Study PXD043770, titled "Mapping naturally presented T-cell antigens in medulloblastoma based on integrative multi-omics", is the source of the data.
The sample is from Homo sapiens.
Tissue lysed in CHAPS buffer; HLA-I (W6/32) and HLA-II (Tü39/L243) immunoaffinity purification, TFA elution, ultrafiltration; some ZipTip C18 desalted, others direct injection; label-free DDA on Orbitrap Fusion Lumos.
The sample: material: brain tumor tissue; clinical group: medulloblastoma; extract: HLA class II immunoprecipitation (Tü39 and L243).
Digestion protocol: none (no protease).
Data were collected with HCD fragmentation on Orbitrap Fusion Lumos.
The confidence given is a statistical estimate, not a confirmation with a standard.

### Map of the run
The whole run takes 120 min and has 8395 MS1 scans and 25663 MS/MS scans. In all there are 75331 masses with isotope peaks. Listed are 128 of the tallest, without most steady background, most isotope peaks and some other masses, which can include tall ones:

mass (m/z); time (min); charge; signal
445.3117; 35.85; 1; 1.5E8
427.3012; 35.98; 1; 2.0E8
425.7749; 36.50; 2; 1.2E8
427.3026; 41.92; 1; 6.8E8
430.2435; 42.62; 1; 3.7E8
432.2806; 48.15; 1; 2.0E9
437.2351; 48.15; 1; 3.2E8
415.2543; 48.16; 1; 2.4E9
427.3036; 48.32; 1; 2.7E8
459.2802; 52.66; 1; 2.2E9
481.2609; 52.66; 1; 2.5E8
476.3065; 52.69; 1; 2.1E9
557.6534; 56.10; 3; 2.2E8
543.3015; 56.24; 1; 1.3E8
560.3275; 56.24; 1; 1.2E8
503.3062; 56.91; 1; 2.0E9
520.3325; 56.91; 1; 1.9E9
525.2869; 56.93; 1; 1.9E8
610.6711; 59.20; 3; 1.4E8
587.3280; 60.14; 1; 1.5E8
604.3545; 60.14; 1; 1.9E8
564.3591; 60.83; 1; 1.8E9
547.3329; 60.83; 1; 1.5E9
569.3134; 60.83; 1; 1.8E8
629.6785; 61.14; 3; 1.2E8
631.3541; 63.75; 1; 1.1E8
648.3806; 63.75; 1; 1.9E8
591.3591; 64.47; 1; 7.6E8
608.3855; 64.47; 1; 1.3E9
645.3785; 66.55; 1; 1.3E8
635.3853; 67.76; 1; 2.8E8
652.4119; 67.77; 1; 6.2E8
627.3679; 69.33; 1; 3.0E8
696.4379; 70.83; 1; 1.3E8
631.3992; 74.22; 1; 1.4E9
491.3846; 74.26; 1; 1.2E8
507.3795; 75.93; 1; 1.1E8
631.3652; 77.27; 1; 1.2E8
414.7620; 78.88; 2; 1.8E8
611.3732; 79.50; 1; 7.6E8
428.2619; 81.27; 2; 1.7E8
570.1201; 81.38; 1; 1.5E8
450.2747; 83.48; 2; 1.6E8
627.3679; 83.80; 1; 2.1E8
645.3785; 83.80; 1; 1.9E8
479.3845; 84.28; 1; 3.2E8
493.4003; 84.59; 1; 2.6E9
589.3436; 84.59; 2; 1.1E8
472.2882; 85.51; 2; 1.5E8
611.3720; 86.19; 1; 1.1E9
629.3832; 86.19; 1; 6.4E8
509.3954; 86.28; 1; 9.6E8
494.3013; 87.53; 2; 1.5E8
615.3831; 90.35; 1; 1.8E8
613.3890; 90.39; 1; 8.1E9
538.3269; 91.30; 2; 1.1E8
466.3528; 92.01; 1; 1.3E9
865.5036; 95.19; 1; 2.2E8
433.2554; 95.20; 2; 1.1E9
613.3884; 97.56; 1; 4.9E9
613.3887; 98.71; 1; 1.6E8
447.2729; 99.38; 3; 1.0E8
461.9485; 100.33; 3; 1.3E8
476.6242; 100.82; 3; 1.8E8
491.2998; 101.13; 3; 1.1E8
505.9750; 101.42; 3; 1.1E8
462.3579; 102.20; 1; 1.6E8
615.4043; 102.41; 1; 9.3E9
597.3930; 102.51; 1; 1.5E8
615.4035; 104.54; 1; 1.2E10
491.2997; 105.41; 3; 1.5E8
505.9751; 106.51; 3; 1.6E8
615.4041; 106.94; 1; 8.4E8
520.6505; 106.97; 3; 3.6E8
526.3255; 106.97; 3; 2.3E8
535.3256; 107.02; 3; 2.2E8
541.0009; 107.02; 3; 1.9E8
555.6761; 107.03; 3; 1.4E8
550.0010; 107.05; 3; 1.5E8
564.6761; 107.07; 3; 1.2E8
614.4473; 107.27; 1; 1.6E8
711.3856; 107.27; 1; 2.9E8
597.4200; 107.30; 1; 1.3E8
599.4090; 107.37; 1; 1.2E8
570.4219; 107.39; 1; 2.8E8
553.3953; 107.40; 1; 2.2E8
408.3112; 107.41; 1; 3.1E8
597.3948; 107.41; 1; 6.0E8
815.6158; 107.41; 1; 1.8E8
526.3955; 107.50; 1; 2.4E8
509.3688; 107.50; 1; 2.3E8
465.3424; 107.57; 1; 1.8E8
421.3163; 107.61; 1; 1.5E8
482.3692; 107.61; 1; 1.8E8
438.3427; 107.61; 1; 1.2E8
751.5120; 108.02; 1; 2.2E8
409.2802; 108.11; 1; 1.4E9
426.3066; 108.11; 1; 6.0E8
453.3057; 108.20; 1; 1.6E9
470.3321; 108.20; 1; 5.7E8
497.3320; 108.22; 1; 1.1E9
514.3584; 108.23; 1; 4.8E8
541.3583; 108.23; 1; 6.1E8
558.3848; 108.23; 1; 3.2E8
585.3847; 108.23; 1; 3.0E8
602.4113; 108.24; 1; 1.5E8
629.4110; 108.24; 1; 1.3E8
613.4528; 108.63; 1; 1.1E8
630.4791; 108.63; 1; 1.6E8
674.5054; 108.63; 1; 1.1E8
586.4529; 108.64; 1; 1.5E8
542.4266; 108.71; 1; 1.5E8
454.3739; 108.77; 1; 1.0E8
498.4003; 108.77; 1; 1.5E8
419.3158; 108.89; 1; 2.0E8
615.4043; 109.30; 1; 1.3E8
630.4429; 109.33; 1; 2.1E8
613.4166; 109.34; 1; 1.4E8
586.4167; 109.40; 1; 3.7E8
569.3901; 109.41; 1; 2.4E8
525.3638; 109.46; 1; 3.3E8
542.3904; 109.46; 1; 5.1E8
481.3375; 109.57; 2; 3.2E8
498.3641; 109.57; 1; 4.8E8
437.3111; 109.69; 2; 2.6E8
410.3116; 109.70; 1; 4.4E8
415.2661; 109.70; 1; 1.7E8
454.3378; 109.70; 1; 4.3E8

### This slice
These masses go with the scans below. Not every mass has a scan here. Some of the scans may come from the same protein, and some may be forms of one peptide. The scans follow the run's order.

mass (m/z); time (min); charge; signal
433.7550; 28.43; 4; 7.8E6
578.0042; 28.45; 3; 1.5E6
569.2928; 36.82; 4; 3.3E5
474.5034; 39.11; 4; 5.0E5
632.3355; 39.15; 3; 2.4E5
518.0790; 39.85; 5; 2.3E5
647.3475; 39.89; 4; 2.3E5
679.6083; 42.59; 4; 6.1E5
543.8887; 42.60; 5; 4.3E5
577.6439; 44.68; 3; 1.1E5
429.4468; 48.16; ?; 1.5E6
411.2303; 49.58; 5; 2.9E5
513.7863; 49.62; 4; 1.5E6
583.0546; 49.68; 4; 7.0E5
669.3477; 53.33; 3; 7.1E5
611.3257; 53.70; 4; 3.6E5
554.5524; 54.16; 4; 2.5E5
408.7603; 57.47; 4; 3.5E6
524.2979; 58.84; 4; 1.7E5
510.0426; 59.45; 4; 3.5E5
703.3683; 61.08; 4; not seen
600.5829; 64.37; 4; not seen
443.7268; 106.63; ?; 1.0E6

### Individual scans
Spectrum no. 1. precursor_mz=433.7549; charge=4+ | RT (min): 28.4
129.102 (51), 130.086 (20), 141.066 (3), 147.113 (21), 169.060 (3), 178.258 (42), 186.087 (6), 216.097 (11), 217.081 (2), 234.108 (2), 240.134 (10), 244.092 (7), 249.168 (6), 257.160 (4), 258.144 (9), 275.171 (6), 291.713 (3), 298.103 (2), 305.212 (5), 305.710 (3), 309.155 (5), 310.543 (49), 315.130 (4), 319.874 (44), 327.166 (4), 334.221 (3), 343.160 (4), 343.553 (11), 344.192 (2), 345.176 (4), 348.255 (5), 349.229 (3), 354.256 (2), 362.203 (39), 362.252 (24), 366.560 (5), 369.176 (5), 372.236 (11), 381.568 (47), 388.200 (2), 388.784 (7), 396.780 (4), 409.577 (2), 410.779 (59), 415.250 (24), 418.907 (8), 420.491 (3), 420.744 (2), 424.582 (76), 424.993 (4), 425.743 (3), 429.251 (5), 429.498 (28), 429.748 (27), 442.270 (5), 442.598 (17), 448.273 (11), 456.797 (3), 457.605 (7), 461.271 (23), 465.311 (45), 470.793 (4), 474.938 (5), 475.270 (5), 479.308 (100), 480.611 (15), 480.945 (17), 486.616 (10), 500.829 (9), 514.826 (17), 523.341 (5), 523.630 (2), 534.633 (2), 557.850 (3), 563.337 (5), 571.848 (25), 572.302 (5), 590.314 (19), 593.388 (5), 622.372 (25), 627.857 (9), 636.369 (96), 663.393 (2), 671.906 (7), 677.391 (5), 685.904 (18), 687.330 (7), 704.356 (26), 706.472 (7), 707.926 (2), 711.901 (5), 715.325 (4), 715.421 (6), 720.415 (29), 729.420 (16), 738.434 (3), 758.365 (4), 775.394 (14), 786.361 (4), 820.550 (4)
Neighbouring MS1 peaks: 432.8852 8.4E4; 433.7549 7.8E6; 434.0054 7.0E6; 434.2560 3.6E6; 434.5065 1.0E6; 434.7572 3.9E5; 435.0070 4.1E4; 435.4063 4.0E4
Interpreted peaks: y1 +K at 147.113; y2 +Q at 275.171; y3 +S at 362.203; y4 +V at 461.271; y5 +E at 590.314; y6 +N at 704.356; y7 +A at 775.394; y7^2 at 388.200; b4^2 at 249.168; b5^2 +L at 305.710; b6^2 +L at 362.252; b7 +P at 820.550; b7^2 at 410.779; b8^2 +H at 479.308; b8^3 at 319.874; b9^2 +A at 514.826; b9^3 at 343.553; b10^2 +N at 571.848; b10^3 at 381.568; b11^2 +E at 636.369; b11^3 at 424.582; b12^2 +V at 685.904; b12^3 at 457.605; b13^2 +S at 729.420; b13^3 at 486.616; y1-H2O at 129.102; y1-NH3 at 130.086; y2-H2O at 257.160; y2-NH3 at 258.144; y3-H2O at 344.192; y3-NH3 at 345.176; y5-H2O at 572.302; y6-NH3 at 687.330; y7-NH3 at 758.365; b5-NH3 at 593.388; b6-NH3 at 706.472; b8-NH3^2 at 470.793; b10-NH3^2 at 563.337; b11-NH3^2 at 627.857; b12-NH3^2 at 677.391; b13-H2O^2 at 720.415; p-H2O^4 at 429.251; p-NH3^4 at 429.498; internal AN at 186.087; internal SQ at 216.097; internal NE at 244.092; internal ANE at 315.130; internal NEV at 343.160; p-NH3^4+i at 429.748
Peptide call: LRARLLPHANEVSQK (firm, 99%)
Protein: Apolipoprotein A-IV (APOA4, P06727)

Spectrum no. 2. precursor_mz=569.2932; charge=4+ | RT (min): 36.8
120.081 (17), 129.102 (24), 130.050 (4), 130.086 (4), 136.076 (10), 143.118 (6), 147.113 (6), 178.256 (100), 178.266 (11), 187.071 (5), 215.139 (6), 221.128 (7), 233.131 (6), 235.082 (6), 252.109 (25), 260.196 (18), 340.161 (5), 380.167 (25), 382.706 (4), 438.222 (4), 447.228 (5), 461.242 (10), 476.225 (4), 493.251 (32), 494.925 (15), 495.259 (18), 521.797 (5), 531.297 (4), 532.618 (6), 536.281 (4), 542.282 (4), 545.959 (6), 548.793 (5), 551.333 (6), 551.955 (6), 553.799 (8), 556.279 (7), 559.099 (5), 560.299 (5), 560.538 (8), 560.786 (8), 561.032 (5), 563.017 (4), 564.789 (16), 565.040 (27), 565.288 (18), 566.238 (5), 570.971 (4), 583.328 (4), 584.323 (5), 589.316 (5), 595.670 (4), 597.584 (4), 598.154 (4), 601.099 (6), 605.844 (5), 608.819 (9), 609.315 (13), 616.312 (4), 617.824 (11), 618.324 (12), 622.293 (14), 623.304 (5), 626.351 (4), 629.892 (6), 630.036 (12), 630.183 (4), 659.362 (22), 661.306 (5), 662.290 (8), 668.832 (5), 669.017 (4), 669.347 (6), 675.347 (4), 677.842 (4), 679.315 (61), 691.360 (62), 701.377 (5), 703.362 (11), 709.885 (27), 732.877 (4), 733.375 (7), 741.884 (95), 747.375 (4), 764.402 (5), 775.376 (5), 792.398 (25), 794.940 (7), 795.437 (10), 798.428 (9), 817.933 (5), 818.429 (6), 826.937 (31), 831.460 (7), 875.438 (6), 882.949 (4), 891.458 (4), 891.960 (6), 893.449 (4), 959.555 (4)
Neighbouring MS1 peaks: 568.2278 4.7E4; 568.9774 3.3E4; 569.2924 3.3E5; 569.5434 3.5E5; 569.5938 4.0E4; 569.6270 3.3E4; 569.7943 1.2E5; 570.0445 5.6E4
Interpreted peaks: y1 +K at 147.113; y2 +L at 260.196; y5 +AEE at 589.316; y6 +N at 703.362; y7 +K at 831.460; y8 +K at 959.555; y9^2 +M(ox) at 553.799; y10^2 +Q at 617.824; y11^2 +F at 691.360; y11^3 at 461.242; y12^2 +T at 741.884; y12^3 at 494.925; y13^2 +L at 798.428; y13^3 at 532.618; y14^2 +G at 826.937; y15^2 +E at 891.458; b2 +NH at 252.109; b3 +Q at 380.167; b4 +L at 493.251; b5 +E at 622.293; b6 +G at 679.315; b6^2 at 340.161; b7 +L at 792.398; b8 +T at 893.449; b8^2 at 447.228; y1-H2O at 129.102; y1-NH3 at 130.086; y9-CH4SO^2 at 521.797; y10-H2O^2 at 608.819; y10-NH3^2 at 609.315; y11-CH4SO^2 at 659.362; y12-CH4SO^2 at 709.885; y12-H2O^2 at 732.877; y12-NH3^2 at 733.375; y14-CH4SO^2 at 794.940; y14-H2O^2 at 817.933; y14-NH3^2 at 818.429; y15-NH3^2 at 882.949; b2-NH3 at 235.082; b4-NH3 at 476.225; b6-H2O at 661.306; b6-NH3 at 662.290; b7-NH3 at 775.376; b8-H2O at 875.438; b8-H2O^2 at 438.222; a7 at 764.402; p-H2O^4 at 564.789; p-NH3^4 at 565.040; internal EG at 187.071; internal LT at 215.139; Imm-F at 120.081; y12^3+i at 495.259; p-NH3^4+i at 565.288; y10^2+i at 618.324; y14-CH4SO^2+i at 795.437; y15^2+i at 891.960
Peptide call: NHQLEGLTFQM(ox)KKNAEELK (firm, 99%)
Protein: Apolipoprotein A-IV (APOA4, P06727)

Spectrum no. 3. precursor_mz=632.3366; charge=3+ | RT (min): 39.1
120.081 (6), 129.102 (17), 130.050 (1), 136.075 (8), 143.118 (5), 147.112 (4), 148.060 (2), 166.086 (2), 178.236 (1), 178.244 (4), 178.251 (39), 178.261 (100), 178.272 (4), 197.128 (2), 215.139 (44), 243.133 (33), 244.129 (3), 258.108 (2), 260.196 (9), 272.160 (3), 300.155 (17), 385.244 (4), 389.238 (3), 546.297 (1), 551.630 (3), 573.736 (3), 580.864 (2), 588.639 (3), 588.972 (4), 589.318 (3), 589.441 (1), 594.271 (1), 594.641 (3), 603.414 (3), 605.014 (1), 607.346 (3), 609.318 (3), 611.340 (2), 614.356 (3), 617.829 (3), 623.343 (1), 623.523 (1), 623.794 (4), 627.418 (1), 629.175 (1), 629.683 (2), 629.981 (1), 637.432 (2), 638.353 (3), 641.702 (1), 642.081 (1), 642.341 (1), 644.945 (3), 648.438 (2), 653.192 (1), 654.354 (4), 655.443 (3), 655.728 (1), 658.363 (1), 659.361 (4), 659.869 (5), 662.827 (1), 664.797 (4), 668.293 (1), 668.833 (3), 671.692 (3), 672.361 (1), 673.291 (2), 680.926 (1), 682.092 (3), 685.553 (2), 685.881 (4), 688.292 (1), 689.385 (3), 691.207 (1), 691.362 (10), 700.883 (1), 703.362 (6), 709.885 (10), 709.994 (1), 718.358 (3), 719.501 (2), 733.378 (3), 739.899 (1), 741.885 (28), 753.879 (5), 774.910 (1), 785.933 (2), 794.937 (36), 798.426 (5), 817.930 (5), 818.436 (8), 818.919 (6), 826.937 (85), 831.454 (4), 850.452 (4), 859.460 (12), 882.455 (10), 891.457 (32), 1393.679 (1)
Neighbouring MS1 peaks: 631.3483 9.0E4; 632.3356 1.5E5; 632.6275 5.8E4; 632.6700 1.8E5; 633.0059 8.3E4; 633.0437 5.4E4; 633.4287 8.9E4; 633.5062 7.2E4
Relative to scan 2, this peptide measures about 379.16 Da lighter. The peaks in common include that scan's y6, y7, y10^2, y11^2, y12^2, y13^2, y14^2 and y15^2. Shifted by that mass: scan 2's b5 to 243.133 (b2 here), b6 to 300.155 (b3 here).
Interpreted peaks: y1 +K at 147.112; y2 +L at 260.196; y3 +E at 389.238; y5 +AE at 589.318; y6 +N at 703.362; y7 +K at 831.454; y10^2 +QM(ox)K at 617.829; y11^2 +F at 691.362; y12^2 +T at 741.885; y13^2 +L at 798.426; y14^2 +G at 826.937; y14^3 at 551.630; y15^2 +E at 891.457; y15^3 at 594.641; b2 +LE at 243.133; b3 +G at 300.155; b13^2 at 753.879; y1-H2O at 129.102; y10-NH3^2 at 609.318; y11-CH4SO^2 at 659.361; y12-CH4SO^2 at 709.885; y14-CH4SO^2 at 794.937; y14-H2O^2 at 817.930; y15-CH4SO^2 at 859.460; y15-H2O^2 at 882.455; a2 at 215.139; a3 at 272.160; Imm-F at 120.081; y11-CH4SO^2+i at 659.869; y14-H2O^2+i at 818.436
Peptide call: LEGLTFQM(ox)KKNAEELK (firm, 99%)
Protein: Apolipoprotein A-IV (APOA4, P06727)

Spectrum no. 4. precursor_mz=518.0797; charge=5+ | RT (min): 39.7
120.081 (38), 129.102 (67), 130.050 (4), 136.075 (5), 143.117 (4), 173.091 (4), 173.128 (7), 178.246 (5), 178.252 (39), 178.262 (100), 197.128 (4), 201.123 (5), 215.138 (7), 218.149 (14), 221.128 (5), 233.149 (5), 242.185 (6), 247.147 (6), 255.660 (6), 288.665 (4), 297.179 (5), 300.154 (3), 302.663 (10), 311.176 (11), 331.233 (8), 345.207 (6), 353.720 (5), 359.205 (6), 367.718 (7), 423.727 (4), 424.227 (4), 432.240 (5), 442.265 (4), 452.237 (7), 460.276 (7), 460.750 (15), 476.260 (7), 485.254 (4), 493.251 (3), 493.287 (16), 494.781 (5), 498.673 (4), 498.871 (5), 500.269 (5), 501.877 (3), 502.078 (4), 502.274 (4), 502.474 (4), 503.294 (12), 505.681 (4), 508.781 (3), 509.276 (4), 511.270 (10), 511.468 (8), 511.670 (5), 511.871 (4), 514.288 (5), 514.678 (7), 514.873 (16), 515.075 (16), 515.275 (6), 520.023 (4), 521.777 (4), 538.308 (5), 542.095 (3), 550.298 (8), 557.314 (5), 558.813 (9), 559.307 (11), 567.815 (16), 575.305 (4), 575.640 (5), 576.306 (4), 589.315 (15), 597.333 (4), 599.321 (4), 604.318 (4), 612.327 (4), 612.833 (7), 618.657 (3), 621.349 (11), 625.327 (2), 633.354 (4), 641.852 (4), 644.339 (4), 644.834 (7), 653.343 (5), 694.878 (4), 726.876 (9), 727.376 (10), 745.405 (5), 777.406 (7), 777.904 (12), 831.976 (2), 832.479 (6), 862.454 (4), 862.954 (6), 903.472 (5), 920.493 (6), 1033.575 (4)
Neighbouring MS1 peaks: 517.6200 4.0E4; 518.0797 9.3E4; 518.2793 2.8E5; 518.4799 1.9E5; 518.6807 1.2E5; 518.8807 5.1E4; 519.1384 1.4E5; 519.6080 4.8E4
Interpreted peaks: y2 +KA at 218.149; y3 +L at 331.233; y4 +E at 460.276; y5 +E at 589.315; y11^2 at 653.343; y12^2 +F at 726.876; y13^2 +T at 777.406; y15^2 +GL at 862.454; y15^3 at 575.305; b2 +KL at 242.185; b4 +NH at 493.287; b4^2 at 247.147; b5 +Q at 621.349; b5^2 at 311.176; b6^2 +L at 367.718; b7^2 +E at 432.240; b8 +G at 920.493; b8^2 at 460.750; b9 +L at 1033.575; b10^2 +T at 567.815; y2-NH3 at 201.123; y4-H2O at 442.265; y11-H2O^2 at 644.339; y11-NH3^2 at 644.834; y12-CH4SO^2 at 694.878; y13-CH4SO^2 at 745.405; b4-NH3 at 476.260; b5-NH3 at 604.318; b5-NH3^2 at 302.663; b6-NH3^2 at 359.205; b7-NH3^2 at 423.727; b8-NH3 at 903.472; b8-NH3^2 at 452.237; b9-NH3^2 at 508.781; b10-H2O^2 at 558.813; b10-NH3^2 at 559.307; p-NH3^5 at 514.678; internal LEG at 300.154; internal LNHQ at 493.251; internal EELK at 500.269; Imm-F at 120.081; b7-NH3^2+i at 424.227; y15^3+i at 575.640; y12^2+i at 727.376; y13^2+i at 777.904; y15^2+i at 862.954
Peptide call: KLNHQLEGLTFQM(ox)KKNAEELKA (firm, 99%)
Protein: Apolipoprotein A-IV (APOA4, P06727)

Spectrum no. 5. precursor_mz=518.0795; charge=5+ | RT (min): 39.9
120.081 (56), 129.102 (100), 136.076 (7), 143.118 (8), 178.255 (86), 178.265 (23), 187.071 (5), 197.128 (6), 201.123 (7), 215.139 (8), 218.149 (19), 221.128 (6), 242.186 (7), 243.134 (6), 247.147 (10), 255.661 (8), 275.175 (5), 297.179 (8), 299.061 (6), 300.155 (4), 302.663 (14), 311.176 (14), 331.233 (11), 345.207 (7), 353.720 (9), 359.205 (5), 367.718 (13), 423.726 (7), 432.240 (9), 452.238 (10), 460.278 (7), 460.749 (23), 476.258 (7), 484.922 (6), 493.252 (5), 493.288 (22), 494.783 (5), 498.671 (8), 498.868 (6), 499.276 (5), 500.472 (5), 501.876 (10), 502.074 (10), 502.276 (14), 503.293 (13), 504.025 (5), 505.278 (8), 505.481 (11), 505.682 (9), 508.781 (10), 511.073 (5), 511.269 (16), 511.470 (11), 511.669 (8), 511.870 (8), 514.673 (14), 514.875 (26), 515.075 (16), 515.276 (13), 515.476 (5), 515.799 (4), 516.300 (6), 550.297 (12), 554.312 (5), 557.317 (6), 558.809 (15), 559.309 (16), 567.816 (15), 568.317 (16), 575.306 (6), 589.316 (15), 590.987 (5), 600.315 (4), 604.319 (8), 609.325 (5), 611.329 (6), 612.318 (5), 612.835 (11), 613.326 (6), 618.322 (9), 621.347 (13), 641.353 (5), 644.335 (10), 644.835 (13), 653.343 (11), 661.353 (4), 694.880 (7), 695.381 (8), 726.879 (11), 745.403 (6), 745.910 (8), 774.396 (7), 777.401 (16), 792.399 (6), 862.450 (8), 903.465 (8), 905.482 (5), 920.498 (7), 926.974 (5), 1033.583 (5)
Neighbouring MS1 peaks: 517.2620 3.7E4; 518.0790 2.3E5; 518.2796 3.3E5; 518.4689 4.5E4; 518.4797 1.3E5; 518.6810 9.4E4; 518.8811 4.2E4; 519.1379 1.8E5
The same precursor as scan 4 and at about the same time. Recurring here: scan 4's y3, y4, y5, y11^2, y12^2, y13^2, y15^2 and y15^3.
Interpreted peaks: y2 +KA at 218.149; y3 +L at 331.233; y4 +E at 460.278; y5 +E at 589.316; y7 +NA at 774.396; y9^2 +KK at 515.799; y11^2 +QM(ox) at 653.343; y12^2 +F at 726.879; y12^3 at 484.922; y13^2 +T at 777.401; y15^2 +GL at 862.450; y15^3 at 575.306; y16^2 +E at 926.974; y16^3 at 618.322; b2 +KL at 242.186; b4 +NH at 493.288; b4^2 at 247.147; b5 +Q at 621.347; b5^2 at 311.176; b6^2 +L at 367.718; b7^2 +E at 432.240; b8 +G at 920.498; b8^2 at 460.749; b9 +L at 1033.583; b10^2 +T at 567.816; b11^2 +F at 641.353; y2-NH3 at 201.123; y11-H2O^2 at 644.335; y11-NH3^2 at 644.835; y12-CH4SO^2 at 694.880; y13-CH4SO^2 at 745.403; b4-NH3 at 476.258; b5-NH3 at 604.319; b5-NH3^2 at 302.663; b6-NH3^2 at 359.205; b7-NH3^2 at 423.726; b8-NH3 at 903.465; b8-NH3^2 at 452.238; b9-NH3^2 at 508.781; b10-H2O^2 at 558.809; p-CH4SO^5 at 505.278; p-NH3^5 at 514.673; internal EG at 187.071; internal LT-H2O at 197.128; internal LT at 215.139; internal LE at 243.134; internal LEG at 300.155; internal LNHQ at 493.252; Imm-F at 120.081; p-CH4SO^5+i at 505.481; p-CH4SO^5+2i at 505.682; p-NH3^5+i at 514.875; p-NH3^5+2i at 515.075; p-NH3^5+3i at 515.276; y9^2+i at 516.300; b10-H2O^2+i at 559.309; b10^2+i at 568.317; y12-CH4SO^2+i at 695.381; y13-CH4SO^2+i at 745.910
Peptide call: KLNHQLEGLTFQM(ox)KKNAEELKA (firm, 99%)
Protein: Apolipoprotein A-IV (APOA4, P06727)

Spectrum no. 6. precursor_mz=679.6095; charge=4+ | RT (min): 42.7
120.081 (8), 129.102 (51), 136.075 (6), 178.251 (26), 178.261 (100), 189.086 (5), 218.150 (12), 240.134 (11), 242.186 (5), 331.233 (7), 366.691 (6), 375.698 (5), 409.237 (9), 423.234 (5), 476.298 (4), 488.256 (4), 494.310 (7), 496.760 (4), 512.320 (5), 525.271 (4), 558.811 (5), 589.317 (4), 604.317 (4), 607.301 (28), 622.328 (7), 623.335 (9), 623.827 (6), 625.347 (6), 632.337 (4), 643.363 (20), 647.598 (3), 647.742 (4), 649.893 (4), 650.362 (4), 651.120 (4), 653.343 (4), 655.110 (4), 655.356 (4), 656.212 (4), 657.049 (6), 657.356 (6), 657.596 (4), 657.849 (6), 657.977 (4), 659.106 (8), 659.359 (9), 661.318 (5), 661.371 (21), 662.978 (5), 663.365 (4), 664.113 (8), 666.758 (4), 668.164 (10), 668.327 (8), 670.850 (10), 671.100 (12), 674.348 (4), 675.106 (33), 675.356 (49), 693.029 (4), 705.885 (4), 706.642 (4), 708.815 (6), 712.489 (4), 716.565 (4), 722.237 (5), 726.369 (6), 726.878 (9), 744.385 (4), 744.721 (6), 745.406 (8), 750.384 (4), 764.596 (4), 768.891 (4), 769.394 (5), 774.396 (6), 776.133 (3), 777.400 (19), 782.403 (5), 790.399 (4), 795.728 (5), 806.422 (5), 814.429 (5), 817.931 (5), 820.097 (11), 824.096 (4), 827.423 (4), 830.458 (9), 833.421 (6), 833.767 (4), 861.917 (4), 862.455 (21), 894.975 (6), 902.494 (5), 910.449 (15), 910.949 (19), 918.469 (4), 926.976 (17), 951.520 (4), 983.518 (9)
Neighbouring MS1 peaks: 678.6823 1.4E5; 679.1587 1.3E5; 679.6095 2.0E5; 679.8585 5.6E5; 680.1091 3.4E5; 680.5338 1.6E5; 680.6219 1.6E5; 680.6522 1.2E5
Against scan 4, the neutral mass is about 129.05 Da heavier. The peaks in common include scan 4's y2, y3, y5, y11^2, y12^2, y13^2 and y15^2. Moved by the same mass, divided by the ion's charge: scan 4's b4 to 622.328 (b5 here), b5 to 750.384 (b6 here), b5^2 to 375.698 (b6^2 here), b7^2 to 496.760 (b8^2 here), b8^2 to 525.271 (b9^2 here).
Interpreted peaks: y2 +KA at 218.150; y3 +L at 331.233; y5 +EE at 589.317; y7 +NA at 774.396; y8 +K at 902.494; y11^2 +QM(ox)K at 653.343; y12^2 +F at 726.878; y13^2 +T at 777.400; y15^2 +GL at 862.455; y16^2 +E at 926.976; y17^2 +L at 983.518; y19^3 +HQ at 744.385; y20^3 +N at 782.403; y21^3 +L at 820.097; b5 at 622.328; b6 +Q at 750.384; b6^2 at 375.698; b8^2 +LE at 496.760; b9^2 +G at 525.271; b11^2 +LT at 632.337; b20^3 at 795.728; b21^3 +L at 833.421; y13-CH4SO^2 at 745.406; y13-NH3^2 at 768.891; y15-CH4SO^2 at 830.458; y16-CH4SO^2 at 894.975; y16-NH3^2 at 918.469; y17-CH4SO^2 at 951.520; b2-H2O at 240.134; b5-H2O at 604.317; b6-H2O^2 at 366.691; b7-H2O^2 at 423.234; b11-H2O^2 at 623.335; b11-NH3^2 at 623.827; p-H2O^4 at 675.106; p-NH3^4 at 675.356; Imm-F at 120.081; y19^3+i at 744.721; y13-NH3^2+i at 769.394
Peptide call: EKLNHQLEGLTFQM(ox)KKNAEELKA (firm, 99%)
Protein: Apolipoprotein A-IV (APOA4, P06727)

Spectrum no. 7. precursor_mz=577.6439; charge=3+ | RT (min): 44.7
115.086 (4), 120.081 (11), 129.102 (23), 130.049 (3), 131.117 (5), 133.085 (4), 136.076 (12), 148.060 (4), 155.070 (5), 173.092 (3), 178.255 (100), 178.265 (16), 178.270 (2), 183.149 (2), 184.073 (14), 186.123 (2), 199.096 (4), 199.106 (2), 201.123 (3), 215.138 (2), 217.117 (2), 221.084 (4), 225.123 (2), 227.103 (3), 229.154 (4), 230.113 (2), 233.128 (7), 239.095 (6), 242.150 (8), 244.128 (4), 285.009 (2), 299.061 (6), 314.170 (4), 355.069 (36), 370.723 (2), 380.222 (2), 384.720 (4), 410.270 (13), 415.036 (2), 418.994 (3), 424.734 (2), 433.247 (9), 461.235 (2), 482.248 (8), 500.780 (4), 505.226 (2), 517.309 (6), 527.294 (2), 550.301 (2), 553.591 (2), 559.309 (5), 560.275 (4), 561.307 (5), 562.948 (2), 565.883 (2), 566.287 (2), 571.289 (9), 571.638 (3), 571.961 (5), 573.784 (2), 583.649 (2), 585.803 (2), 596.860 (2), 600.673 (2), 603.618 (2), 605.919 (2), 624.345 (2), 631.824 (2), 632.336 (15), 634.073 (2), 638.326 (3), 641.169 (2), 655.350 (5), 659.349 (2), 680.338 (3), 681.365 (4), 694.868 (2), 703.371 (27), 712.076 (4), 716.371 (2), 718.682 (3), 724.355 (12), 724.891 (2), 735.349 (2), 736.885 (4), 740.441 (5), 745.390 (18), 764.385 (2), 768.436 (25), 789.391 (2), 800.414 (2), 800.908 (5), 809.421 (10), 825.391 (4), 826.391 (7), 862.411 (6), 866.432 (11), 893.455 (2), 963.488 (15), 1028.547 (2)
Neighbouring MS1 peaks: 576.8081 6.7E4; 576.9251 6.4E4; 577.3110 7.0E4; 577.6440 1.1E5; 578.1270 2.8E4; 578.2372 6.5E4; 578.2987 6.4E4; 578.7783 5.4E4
Interpreted peaks: y4 at 517.309; y5 +D at 632.336; y6 +A at 703.371; y7 +Y at 866.432; y8 +P at 963.488; y8^2 at 482.248; y11^2 +RLE at 681.365; y12^2 +Q at 745.390; y13^2 +Q at 809.421; b2 +LQ at 242.150; b6 at 768.436; b6^2 at 384.720; b7^2 +P at 433.247; b8 +Y at 1028.547; b9^2 +A at 550.301; y3-H2O^2 at 186.123; y12-NH3^2 at 736.885; y13-H2O^2 at 800.414; y13-NH3^2 at 800.908; b2-NH3 at 225.123; b7-NH3^2 at 424.734; a6 at 740.441; p-H2O^3 at 571.638; internal QRLE at 527.294; Imm-Y at 136.076
Peptide call: LQQRLEPYADQLRT (good, 95%)
Protein: Apolipoprotein A-IV (APOA4, P06727)

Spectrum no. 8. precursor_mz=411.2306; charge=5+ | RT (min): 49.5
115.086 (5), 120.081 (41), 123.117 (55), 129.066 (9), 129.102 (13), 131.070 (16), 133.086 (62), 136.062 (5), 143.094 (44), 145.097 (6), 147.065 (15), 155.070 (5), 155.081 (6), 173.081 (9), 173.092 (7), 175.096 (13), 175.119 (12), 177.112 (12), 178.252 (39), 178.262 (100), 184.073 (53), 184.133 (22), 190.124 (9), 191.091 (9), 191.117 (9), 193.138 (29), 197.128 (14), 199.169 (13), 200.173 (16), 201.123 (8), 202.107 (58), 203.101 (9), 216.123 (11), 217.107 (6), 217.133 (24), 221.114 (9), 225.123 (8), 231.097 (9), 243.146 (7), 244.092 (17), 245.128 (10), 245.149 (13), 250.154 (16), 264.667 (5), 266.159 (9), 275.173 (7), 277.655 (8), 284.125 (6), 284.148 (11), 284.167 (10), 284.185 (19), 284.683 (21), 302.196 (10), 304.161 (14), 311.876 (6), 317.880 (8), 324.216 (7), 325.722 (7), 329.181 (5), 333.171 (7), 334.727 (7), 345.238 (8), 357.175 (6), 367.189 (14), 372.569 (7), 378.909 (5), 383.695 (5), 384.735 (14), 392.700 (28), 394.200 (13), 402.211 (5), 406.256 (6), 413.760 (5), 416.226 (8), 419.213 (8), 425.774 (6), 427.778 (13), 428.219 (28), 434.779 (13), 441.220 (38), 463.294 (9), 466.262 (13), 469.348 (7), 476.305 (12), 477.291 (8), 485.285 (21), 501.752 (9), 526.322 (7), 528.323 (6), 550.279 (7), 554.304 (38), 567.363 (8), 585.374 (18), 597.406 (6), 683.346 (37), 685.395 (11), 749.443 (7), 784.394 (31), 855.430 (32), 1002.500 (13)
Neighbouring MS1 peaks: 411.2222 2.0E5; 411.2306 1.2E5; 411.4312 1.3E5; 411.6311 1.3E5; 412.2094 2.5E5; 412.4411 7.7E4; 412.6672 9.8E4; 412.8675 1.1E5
Interpreted peaks: y1 +R at 175.119; y2 +E at 304.161; y3 +H at 441.220; y3^2 at 221.114; y4 +L at 554.304; y4^2 at 277.655; y5 +E at 683.346; y6 +T at 784.394; y6^2 at 392.700; y7 +A at 855.430; y7^2 at 428.219; y8 +F at 1002.500; y8^2 at 501.752; y9^2 +P at 550.279; y9^3 at 367.189; b2 +AG at 129.066; b3 +D at 244.092; b4 +L at 357.175; b9^2 at 477.291; b13^2 at 685.395; y5-H2O^2 at 333.171; y6-H2O^2 at 383.695; y7-H2O^2 at 419.213; a4 at 329.181; internal KKLV at 469.348; Imm-F at 120.081
Peptide call: AGDLQKKLVPFATELHER (firm, 99%)
Protein: Apolipoprotein A-IV (APOA4, P06727)

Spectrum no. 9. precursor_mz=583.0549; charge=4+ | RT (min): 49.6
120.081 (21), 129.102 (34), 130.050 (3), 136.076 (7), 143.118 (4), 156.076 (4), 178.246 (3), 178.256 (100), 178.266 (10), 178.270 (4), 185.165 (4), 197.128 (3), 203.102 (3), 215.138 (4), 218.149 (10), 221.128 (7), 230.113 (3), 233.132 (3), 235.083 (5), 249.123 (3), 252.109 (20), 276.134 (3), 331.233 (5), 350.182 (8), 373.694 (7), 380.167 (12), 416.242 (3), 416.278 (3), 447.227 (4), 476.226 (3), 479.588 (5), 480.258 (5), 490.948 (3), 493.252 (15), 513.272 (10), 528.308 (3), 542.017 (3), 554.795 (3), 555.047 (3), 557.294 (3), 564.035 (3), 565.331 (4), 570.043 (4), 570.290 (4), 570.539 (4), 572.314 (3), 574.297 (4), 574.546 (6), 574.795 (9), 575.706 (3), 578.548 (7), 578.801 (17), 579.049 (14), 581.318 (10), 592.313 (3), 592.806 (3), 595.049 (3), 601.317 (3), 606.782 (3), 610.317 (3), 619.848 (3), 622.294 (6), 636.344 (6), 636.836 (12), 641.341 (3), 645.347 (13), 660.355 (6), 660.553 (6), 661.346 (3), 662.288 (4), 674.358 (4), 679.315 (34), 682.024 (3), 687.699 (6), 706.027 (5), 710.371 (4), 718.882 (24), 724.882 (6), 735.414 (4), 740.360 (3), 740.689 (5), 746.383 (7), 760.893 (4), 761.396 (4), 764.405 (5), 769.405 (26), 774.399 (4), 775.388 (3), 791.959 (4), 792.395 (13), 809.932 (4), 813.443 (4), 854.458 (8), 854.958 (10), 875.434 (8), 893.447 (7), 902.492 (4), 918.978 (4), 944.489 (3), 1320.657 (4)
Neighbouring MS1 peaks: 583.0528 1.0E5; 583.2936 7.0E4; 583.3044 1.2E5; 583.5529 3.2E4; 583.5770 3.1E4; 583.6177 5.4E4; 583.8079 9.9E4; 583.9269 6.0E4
Relative to scan 2, the neutral mass is about 55.05 Da heavier. Shared peaks include scan 2's b2, b3, b4, b5, b6, b7, b8 and b8^2. Moved by the same mass, divided by the ion's charge: that scan's y9^2 to 581.318 (y10^2 here), y10^2 to 645.347 (y11^2 here), y11^2 to 718.882 (y12^2 here), y11^3 to 479.588 (y12^3 here), y12^2 to 769.405 (y13^2 here).
Interpreted peaks: y2 +KA at 218.149; y3 +L at 331.233; y6 +AEE at 660.355; y7 +N at 774.399; y8 +K at 902.492; y10^2 +MK at 581.318; y11^2 +Q at 645.347; y12^2 +F at 718.882; y12^3 at 479.588; y13^2 +T at 769.405; y13^3 at 513.272; y15^2 +GL at 854.458; y16^2 +E at 918.978; b2 +NH at 252.109; b3 +Q at 380.167; b4 +L at 493.252; b5 +E at 622.294; b6 +G at 679.315; b7 +L at 792.395; b8 +T at 893.447; b8^2 at 447.227; y10-H2O^2 at 572.314; y11-H2O^2 at 636.344; y11-NH3^2 at 636.836; y12-NH3^2 at 710.371; y13-NH3^2 at 760.893; b2-NH3 at 235.083; b4-NH3 at 476.226; b6-NH3 at 662.288; b8-H2O at 875.434; a7 at 764.405; p-H2O^4 at 578.548; p-NH3^4 at 578.801; internal LT-H2O at 197.128; internal LT at 215.138; internal TF-CO at 221.128; internal TF at 249.123; internal FQ at 276.134; Imm-F at 120.081; p-NH3^4+i at 579.049; y13-NH3^2+i at 761.396; y15^2+i at 854.958
Peptide call: NHQLEGLTFQMKKNAEELKA (firm, 99%)
Protein: Apolipoprotein A-IV (APOA4, P06727)

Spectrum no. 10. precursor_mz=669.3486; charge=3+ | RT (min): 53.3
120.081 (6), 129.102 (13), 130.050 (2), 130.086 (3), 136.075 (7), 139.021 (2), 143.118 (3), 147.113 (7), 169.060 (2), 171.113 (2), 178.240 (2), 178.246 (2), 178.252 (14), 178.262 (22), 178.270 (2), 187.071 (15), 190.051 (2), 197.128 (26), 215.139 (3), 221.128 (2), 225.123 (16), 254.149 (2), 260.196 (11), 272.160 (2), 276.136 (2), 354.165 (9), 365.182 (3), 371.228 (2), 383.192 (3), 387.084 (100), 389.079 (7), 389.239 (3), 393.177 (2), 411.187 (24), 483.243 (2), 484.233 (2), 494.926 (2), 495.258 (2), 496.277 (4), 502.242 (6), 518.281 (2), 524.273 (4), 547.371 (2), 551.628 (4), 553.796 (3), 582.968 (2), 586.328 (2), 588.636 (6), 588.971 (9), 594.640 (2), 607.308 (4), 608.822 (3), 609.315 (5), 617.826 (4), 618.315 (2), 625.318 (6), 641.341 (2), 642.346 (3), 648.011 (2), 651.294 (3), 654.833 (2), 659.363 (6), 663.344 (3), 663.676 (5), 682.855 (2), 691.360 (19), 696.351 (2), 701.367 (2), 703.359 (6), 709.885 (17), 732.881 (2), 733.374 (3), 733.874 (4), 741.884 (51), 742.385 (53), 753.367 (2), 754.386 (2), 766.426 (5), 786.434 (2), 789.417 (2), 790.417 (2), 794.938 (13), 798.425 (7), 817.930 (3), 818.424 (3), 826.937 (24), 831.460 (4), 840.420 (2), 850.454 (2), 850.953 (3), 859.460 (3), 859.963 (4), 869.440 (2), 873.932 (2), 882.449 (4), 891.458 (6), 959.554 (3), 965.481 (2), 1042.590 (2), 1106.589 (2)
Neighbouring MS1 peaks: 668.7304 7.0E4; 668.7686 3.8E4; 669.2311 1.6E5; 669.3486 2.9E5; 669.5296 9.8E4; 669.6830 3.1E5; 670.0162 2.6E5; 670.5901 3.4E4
Compared with scan 3, this peptide measures about 111.04 Da heavier. Recurring here: scan 3's y10^2, y11^2, y12^2, y13^2, y14^2, y14^3, y15^2 and y15^3. Shifted by that mass: that scan's b2 to 354.165 (b3 here), b3 to 411.187 (b4 here).
Interpreted peaks: y1 +K at 147.113; y2 +L at 260.196; y3 +E at 389.239; y4 +E at 518.281; y6 +NA at 703.359; y7 +K at 831.460; y8 +K at 959.554; y9 +M(ox) at 1106.589; y9^2 at 553.796; y10^2 +Q at 617.826; y11^2 +F at 691.360; y12^2 +T at 741.884; y13^2 +L at 798.425; y14^2 +G at 826.937; y14^3 at 551.628; y15^2 +E at 891.458; y15^3 at 594.640; b2 +(pyro)-QL at 225.123; b3 +E at 354.165; b4 +G at 411.187; b5 +L at 524.273; b6 +T at 625.318; y1-H2O at 129.102; y1-NH3 at 130.086; y3-H2O at 371.228; y9-CH4SO at 1042.590; y10-H2O^2 at 608.822; y10-NH3^2 at 609.315; y11-CH4SO^2 at 659.363; y12-CH4SO^2 at 709.885; y12-H2O^2 at 732.881; y12-NH3^2 at 733.374; y13-CH4SO^2 at 766.426; y13-H2O^2 at 789.417; y14-CH4SO^2 at 794.938; y14-H2O^2 at 817.930; y14-NH3^2 at 818.424; y15-CH4SO^2 at 859.460; b4-H2O at 393.177; b6-H2O at 607.308; a2 at 197.128; a4 at 383.192; a5 at 496.277; p-CH4SO^3 at 648.011; p-H2O^3 at 663.344; p-NH3^3 at 663.676; internal GL-CO at 143.118; internal EG-H2O at 169.060; internal GL at 171.113; internal EG at 187.071; internal LT at 215.139; internal GLT-H2O at 254.149; internal GLT at 272.160; internal FQ at 276.136; Imm-F at 120.081; y12-NH3^2+i at 733.874; y12^2+i at 742.385; y15-CH4SO^2+i at 859.963
Peptide call: (pyro)-QLEGLTFQM(ox)KKNAEELK (firm, 99%)
Protein: Apolipoprotein A-IV (APOA4, P06727)

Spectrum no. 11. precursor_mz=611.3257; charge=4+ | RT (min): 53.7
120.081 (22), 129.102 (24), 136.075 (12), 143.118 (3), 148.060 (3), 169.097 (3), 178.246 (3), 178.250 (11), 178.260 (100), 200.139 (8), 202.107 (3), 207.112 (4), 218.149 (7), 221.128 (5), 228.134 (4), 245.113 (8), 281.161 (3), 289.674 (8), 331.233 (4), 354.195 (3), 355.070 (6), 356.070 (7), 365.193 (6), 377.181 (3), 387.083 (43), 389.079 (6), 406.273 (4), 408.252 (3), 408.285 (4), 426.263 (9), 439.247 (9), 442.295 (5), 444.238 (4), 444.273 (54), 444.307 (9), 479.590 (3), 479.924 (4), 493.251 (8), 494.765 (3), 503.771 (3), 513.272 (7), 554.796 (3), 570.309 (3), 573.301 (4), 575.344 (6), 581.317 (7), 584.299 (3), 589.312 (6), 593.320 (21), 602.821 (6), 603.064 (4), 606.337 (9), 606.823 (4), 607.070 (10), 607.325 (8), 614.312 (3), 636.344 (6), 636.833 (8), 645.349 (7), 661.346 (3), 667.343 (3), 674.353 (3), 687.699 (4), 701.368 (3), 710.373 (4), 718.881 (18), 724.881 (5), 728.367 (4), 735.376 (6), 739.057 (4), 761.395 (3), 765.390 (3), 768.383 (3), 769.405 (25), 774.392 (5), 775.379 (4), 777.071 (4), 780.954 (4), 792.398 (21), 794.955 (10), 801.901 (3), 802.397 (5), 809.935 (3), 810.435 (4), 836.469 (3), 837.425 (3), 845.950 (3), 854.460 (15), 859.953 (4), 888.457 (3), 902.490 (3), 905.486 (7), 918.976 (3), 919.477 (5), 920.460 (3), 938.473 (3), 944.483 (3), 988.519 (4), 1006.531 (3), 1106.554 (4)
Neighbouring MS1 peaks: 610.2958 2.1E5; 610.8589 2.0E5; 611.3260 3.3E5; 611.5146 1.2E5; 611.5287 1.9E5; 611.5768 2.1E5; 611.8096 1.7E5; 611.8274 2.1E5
Compared with scan 9, the neutral mass is about 113.08 Da heavier. The peaks in common include that scan's y10^2, y11^2, y12^2, y12^3, y13^2, y13^3, y15^2 and y16^2. Moved by the same mass: scan 9's b2 to 365.193 (b3 here), b3 to 493.251 (b4 here), b4 to 606.337 (b5 here), b5 to 735.376 (b6 here), b6 to 792.398 (b7 here).
Interpreted peaks: y2 +KA at 218.149; y3 +L at 331.233; y5 +EE at 589.312; y7 +NA at 774.392; y8 +K at 902.490; y10^2 +MK at 581.317; y11^2 +Q at 645.349; y12^2 +F at 718.881; y12^3 at 479.590; y13^2 +T at 769.405; y13^3 at 513.272; y15^2 +GL at 854.460; y16^2 +E at 918.976; y19^3 +HQL at 739.057; y20^3 +N at 777.071; b2 +LN at 228.134; b3 +H at 365.193; b4 +Q at 493.251; b5 +L at 606.337; b6 +E at 735.376; b7 +G at 792.398; b8 +L at 905.486; b9 +T at 1006.531; b9^2 at 503.771; y11-H2O^2 at 636.344; y11-NH3^2 at 636.833; y12-NH3^2 at 710.373; y15-NH3^2 at 845.950; b7-NH3 at 775.379; b8-NH3 at 888.457; b8-H2O^2 at 444.238; b9-H2O at 988.519; b9-H2O^2 at 494.765; a2 at 200.139; p-H2O^4 at 606.823; p-NH3^4 at 607.070; internal TFQ at 377.181; Imm-F at 120.081; y12^3+i at 479.924; p-NH3^4+i at 607.325; y16^2+i at 919.477
Peptide call: LNHQLEGLTFQMKKNAEELKA (firm, 99%)
Protein: Apolipoprotein A-IV (APOA4, P06727)

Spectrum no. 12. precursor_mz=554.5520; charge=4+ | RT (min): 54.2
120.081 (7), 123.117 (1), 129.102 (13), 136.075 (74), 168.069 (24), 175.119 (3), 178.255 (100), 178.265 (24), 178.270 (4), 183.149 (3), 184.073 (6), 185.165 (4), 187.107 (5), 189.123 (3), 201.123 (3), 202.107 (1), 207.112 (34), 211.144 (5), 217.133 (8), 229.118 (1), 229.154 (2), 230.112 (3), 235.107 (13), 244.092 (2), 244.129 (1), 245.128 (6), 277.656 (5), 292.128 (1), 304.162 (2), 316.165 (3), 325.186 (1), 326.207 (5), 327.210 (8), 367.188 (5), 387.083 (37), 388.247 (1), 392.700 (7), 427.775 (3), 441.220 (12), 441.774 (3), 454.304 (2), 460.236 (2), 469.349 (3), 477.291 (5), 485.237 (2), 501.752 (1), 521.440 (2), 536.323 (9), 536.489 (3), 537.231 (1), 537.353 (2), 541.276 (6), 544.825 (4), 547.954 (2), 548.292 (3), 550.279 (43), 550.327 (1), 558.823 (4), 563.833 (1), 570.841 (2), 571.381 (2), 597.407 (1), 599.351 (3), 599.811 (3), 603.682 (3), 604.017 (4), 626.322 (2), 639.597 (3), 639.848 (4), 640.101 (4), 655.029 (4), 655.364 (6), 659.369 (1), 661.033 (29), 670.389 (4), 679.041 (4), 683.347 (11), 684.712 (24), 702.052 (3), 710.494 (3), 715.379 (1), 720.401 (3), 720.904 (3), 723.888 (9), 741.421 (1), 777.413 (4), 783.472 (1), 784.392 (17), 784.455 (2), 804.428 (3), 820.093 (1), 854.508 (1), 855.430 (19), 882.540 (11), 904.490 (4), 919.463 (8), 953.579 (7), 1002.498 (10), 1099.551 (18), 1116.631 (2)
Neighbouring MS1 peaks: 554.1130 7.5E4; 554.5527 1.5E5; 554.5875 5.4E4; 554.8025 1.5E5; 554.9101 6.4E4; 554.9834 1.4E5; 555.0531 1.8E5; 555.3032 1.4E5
Compared with scan 8, this peptide measures about 163.06 Da heavier. The peaks in common include that scan's y5, y6, y6^2, y7, y8, y8^2, y9^2 and y9^3. Shifted by that mass, divided by the ion's charge: scan 8's b2 to 292.128 (b3 here), b9^2 to 558.823 (b10^2 here).
Interpreted peaks: y1 +R at 175.119; y2 +E at 304.162; y3 +H at 441.220; y4^2 +L at 277.656; y5 +E at 683.347; y6 +T at 784.392; y6^2 at 392.700; y7 +A at 855.430; y8 +F at 1002.498; y8^2 at 501.752; y9 +P at 1099.551; y9^2 at 550.279; y9^3 at 367.188; y10^2 +V at 599.811; y12^2 +KL at 720.401; y13^2 +K at 784.455; y15^3 +LQ at 603.682; y17^3 +GD at 661.033; y18^3 +A at 684.712; b2 +YA at 235.107; b3 +G at 292.128; b8 at 904.490; b10 +LV at 1116.631; b10^2 at 558.823; y9-H2O^2 at 541.276; a2 at 207.112; internal DL-CO at 201.123; internal PF-CO at 217.133; internal DL at 229.118; internal AGD at 244.092; internal PF at 245.128; internal PFA at 316.165; internal KKLV at 469.349; Imm-F at 120.081; Imm-Y at 136.075; y15^3+i at 604.017; y12^2+i at 720.904
Peptide call: YAGDLQKKLVPFATELHER (firm, 99%)
Protein: Apolipoprotein A-IV (APOA4, P06727)

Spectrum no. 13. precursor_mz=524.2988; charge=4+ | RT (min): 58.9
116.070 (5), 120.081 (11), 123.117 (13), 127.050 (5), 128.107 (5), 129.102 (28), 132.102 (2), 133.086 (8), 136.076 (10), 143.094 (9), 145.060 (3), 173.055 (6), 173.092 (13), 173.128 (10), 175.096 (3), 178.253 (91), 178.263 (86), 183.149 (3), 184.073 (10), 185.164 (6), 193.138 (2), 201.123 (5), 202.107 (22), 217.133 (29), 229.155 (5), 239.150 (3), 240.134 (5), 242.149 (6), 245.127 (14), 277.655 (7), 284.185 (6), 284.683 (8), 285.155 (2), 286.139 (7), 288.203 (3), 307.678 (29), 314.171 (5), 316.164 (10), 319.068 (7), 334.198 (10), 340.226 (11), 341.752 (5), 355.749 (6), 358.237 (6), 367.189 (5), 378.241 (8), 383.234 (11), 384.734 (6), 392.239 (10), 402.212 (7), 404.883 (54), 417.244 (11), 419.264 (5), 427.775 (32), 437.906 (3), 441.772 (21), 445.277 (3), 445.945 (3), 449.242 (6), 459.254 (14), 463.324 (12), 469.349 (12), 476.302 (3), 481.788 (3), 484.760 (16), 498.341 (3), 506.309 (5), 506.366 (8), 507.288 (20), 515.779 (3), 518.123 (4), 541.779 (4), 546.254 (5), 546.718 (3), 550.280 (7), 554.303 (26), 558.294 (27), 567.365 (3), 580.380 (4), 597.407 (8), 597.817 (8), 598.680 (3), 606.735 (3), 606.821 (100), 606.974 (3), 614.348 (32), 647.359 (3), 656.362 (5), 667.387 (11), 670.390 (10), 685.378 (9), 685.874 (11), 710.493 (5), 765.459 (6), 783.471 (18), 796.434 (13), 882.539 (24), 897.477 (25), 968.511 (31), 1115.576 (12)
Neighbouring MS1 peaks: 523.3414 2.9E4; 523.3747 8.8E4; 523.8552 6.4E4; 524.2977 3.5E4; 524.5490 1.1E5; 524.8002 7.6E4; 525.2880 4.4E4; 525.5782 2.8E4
Interpreted peaks: y1 +L at 132.102; y2 +R at 288.203; y3 +E at 417.244; y4 +H at 554.303; y4^2 at 277.655; y5 +L at 667.387; y5^2 at 334.198; y6 +E at 796.434; y7 +T at 897.477; y7^2 at 449.242; y8 +A at 968.511; y8^2 at 484.760; y9 +F at 1115.576; y9^2 at 558.294; y10^2 +P at 606.821; y10^3 at 404.883; y11^3 +V at 437.906; b2 +GD at 173.055; b3 +L at 286.139; b6 +QKK at 670.390; b7 +L at 783.471; b7^2 at 392.239; b8 +V at 882.539; b8^2 at 441.772; y10-H2O^2 at 597.817; b7-H2O at 765.459; b7-H2O^2 at 383.234; b9-NH3^2 at 481.788; a2 at 145.060; internal AT at 173.092; internal PF-CO at 217.133; internal LQ at 242.149; internal PF at 245.127; internal PFA at 316.164; internal KKLV at 469.349; internal LQKK at 498.341; internal PFATE at 546.254; Imm-F at 120.081
Peptide call: GDLQKKLVPFATELHERL (firm, 99%)
Protein: Apolipoprotein A-IV (APOA4, P06727)

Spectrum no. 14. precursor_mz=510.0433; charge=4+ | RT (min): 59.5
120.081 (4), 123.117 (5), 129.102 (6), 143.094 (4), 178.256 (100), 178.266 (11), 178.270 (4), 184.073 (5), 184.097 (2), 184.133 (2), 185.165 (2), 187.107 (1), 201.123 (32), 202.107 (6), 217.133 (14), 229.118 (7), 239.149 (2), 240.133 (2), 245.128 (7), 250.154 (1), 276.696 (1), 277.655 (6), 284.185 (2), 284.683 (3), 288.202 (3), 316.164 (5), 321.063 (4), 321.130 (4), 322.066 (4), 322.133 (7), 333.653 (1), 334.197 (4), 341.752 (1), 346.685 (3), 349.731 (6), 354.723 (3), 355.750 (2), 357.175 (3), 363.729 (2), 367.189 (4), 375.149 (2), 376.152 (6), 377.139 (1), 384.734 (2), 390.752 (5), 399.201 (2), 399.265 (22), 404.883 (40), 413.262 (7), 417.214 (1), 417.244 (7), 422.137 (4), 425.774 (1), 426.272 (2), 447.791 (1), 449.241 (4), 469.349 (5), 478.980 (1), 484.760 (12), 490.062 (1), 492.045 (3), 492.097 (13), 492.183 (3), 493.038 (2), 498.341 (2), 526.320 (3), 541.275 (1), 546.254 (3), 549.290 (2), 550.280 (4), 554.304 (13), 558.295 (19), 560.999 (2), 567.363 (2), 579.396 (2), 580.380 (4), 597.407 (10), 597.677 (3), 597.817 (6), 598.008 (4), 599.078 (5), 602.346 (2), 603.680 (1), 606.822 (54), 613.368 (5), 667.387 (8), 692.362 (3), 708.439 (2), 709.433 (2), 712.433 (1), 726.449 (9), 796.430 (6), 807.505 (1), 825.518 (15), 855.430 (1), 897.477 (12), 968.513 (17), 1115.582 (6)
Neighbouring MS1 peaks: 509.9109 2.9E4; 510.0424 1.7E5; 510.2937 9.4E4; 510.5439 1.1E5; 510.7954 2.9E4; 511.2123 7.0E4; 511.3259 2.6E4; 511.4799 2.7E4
Against scan 13, this peptide measures about 57.02 Da lighter. Recurring here: scan 13's y7, y7^2, y8, y8^2, y9, y9^2, y10^2 and y10^3. Shifted by that mass, divided by the ion's charge: scan 13's b3 to 229.118 (b2 here), b6 to 613.368 (b5 here), b7 to 726.449 (b6 here), b7^2 to 363.729 (b6^2 here), b8 to 825.518 (b7 here).
Interpreted peaks: y2 +RL at 288.202; y3 +E at 417.244; y4 +H at 554.304; y4^2 at 277.655; y5 +L at 667.387; y5^2 at 334.197; y6 +E at 796.430; y7 +T at 897.477; y7^2 at 449.241; y8 +A at 968.513; y8^2 at 484.760; y9 +F at 1115.582; y9^2 at 558.295; y10^2 +P at 606.822; y10^3 at 404.883; y14^3 at 560.999; y15^3 +Q at 603.680; b2 +DL at 229.118; b3 +Q at 357.175; b5 +KK at 613.368; b6 +L at 726.449; b6^2 at 363.729; b7 +V at 825.518; b7^2 at 413.262; y9-H2O^2 at 549.290; y10-H2O^2 at 597.817; b6-H2O at 708.439; b6-H2O^2 at 354.723; b7-H2O at 807.505; b9-H2O^2 at 526.320; a2 at 201.123; internal PF-CO at 217.133; internal PF at 245.128; internal PFA at 316.164; internal PFAT at 417.214; internal KKLV at 469.349; internal LQKK at 498.341; internal PFATE at 546.254; Imm-F at 120.081
Peptide call: DLQKKLVPFATELHERL (firm, 99%)
Protein: Apolipoprotein A-IV (APOA4, P06727)

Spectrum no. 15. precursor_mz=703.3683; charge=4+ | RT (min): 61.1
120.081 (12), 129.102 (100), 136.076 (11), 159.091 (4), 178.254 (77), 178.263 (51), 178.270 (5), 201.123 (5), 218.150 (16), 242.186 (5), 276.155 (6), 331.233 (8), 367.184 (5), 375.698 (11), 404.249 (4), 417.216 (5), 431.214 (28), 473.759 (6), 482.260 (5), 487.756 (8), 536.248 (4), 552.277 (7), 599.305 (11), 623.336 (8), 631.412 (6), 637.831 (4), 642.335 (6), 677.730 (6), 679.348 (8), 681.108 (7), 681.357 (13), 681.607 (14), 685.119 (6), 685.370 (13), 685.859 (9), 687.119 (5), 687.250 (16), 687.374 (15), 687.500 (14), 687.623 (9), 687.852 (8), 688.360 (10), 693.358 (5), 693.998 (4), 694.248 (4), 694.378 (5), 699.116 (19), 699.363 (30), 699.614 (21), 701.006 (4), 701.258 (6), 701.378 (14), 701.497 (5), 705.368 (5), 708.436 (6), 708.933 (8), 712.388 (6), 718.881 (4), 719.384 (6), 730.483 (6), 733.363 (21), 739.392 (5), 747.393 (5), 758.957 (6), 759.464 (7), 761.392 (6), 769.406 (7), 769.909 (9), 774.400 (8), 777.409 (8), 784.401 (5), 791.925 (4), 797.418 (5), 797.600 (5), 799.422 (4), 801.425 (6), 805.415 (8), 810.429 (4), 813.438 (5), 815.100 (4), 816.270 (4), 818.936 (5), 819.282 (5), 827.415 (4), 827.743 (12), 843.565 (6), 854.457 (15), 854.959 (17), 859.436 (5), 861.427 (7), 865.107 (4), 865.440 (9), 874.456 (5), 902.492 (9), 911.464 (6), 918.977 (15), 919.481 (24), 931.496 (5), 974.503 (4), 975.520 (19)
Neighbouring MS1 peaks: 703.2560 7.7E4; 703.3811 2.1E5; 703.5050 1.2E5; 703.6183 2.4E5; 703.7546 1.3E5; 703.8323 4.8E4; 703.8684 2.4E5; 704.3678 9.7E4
Compared with scan 11, the neutral mass is about 368.17 Da heavier. The peaks in common include scan 11's y2, y3, y7, y8, y12^2, y13^2, y15^2 and y16^2. Shifted by that mass, divided by the ion's charge: that scan's b3 to 733.363 (b6 here), b4 to 861.427 (b7 here), b5 to 974.503 (b8 here), b9^2 to 687.852 (b12^2 here).
Interpreted peaks: y2 +KA at 218.150; y3 +L at 331.233; y7 at 774.400; y8 +K at 902.492; y12^2 at 718.881; y13^2 +T at 769.406; y15^2 +GL at 854.457; y16^2 +E at 918.977; y17^2 +L at 975.520; b4 at 482.260; b6 +NH at 733.363; b6^2 at 367.184; b7 +Q at 861.427; b7^2 at 431.214; b8 +L at 974.503; b8^2 at 487.756; b9^2 +E at 552.277; b12^2 +GLT at 687.852; b13^2 +F at 761.392; b20^3 at 784.401; b21^3 +E at 827.415; b22^3 +L at 865.107; y2-NH3 at 201.123; a6 at 705.368; p-NH3^4 at 699.116; Imm-F at 120.081; b12^2+i at 688.360; p-NH3^4+i at 699.363; p-NH3^4+2i at 699.614; y12^2+i at 719.384; y13^2+i at 769.909; y15^2+i at 854.959; b22^3+i at 865.440; y16^2+i at 919.481
Peptide call: (pyro)-QEKLNHQLEGLTFQMKKNAEELKA (firm, 99%)
Protein: Apolipoprotein A-IV (APOA4, P06727)

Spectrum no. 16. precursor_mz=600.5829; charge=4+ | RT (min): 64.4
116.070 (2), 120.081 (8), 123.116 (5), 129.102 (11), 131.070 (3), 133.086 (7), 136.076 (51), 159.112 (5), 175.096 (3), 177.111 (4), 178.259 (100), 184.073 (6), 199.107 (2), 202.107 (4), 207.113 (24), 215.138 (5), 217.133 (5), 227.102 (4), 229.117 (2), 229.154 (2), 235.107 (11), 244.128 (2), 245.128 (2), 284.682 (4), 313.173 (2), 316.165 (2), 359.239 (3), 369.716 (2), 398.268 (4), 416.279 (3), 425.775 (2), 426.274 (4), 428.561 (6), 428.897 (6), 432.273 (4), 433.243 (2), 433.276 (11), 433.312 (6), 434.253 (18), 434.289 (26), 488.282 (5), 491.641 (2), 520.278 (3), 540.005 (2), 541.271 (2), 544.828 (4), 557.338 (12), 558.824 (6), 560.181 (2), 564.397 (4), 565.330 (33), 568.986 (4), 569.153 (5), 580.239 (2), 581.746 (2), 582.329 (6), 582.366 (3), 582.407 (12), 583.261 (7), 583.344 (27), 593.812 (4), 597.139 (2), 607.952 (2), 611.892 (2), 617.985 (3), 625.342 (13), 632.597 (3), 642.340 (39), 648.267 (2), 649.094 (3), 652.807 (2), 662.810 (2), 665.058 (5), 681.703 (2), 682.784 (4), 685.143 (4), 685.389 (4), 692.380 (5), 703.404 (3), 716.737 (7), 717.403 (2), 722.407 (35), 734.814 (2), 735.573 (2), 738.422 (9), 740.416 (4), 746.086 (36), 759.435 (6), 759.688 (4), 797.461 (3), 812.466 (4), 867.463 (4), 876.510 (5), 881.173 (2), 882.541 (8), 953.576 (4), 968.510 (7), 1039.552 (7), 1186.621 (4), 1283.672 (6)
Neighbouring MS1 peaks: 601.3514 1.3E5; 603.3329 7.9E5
Relative to scan 12, this peptide measures about 184.12 Da heavier. The peaks in common include that scan's b2 and b10^2. Shifted by that mass, divided by the ion's charge: scan 12's y1 to 359.239 (y3 here), y2 to 488.282 (y4 here), y3 to 625.342 (y5 here), y4^2 to 369.716 (y6^2 here), y5 to 867.463 (y7 here).
Interpreted peaks: y3 +RLA at 359.239; y4 +E at 488.282; y5 +H at 625.342; y5^2 at 313.173; y6 +L at 738.422; y6^2 at 369.716; y7 +E at 867.463; y8 +T at 968.510; y9 +A at 1039.552; y9^2 at 520.278; y10 +F at 1186.621; y10^2 at 593.812; y11 +P at 1283.672; y11^2 at 642.340; y11^3 at 428.561; y14^2 +KLV at 812.466; y15^2 +K at 876.510; y17^3 +LQ at 665.058; y18^3 +D at 703.404; y19^3 +G at 722.407; y20^3 +A at 746.086; b2 +YA at 235.107; b10^2 at 558.824; a2 at 207.113; internal PFA at 316.165; Imm-F at 120.081; Imm-Y at 136.076; y11^3+i at 428.897
Peptide call: YAGDLQKKLVPFATELHERLA (firm, 99%)
Protein: Apolipoprotein A-IV (APOA4, P06727)

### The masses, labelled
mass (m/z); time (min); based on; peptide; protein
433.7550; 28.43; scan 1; LRARLLPHANEVSQK; APOA4
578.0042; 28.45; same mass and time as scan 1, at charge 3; LRARLLPHANEVSQK; APOA4
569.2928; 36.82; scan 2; NHQLEGLTFQM(ox)KKNAEELK; APOA4
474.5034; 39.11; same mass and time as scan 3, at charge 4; LEGLTFQM(ox)KKNAEELK; APOA4
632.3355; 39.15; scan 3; LEGLTFQM(ox)KKNAEELK; APOA4
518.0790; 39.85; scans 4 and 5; KLNHQLEGLTFQM(ox)KKNAEELKA; APOA4
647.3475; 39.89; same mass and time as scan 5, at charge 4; KLNHQLEGLTFQM(ox)KKNAEELKA; APOA4
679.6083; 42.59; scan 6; EKLNHQLEGLTFQM(ox)KKNAEELKA; APOA4
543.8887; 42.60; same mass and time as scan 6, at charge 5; EKLNHQLEGLTFQM(ox)KKNAEELKA; APOA4
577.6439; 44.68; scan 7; LQQRLEPYADQLRT; APOA4
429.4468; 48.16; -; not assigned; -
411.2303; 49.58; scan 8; AGDLQKKLVPFATELHER; APOA4
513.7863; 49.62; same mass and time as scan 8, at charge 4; AGDLQKKLVPFATELHER; APOA4
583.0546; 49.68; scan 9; NHQLEGLTFQMKKNAEELKA; APOA4
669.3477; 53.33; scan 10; (pyro)-QLEGLTFQM(ox)KKNAEELK; APOA4
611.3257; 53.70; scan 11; LNHQLEGLTFQMKKNAEELKA; APOA4
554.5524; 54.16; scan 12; YAGDLQKKLVPFATELHER; APOA4
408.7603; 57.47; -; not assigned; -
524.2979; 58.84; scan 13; GDLQKKLVPFATELHERL; APOA4
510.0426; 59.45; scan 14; DLQKKLVPFATELHERL; APOA4
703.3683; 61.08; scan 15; (pyro)-QEKLNHQLEGLTFQMKKNAEELKA; APOA4
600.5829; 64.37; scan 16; YAGDLQKKLVPFATELHERLA; APOA4
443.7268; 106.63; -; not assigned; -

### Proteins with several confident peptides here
- Scans 1, 2, 3, 4, 5, 6, 7, 8, 9, 10, 11, 12, 13, 14, 15 and 16: 15 peptides of Apolipoprotein A-IV (APOA4, P06727). These scans cover residues 72-92, 109-123, 131-144 and 231-254 of its 396 residues.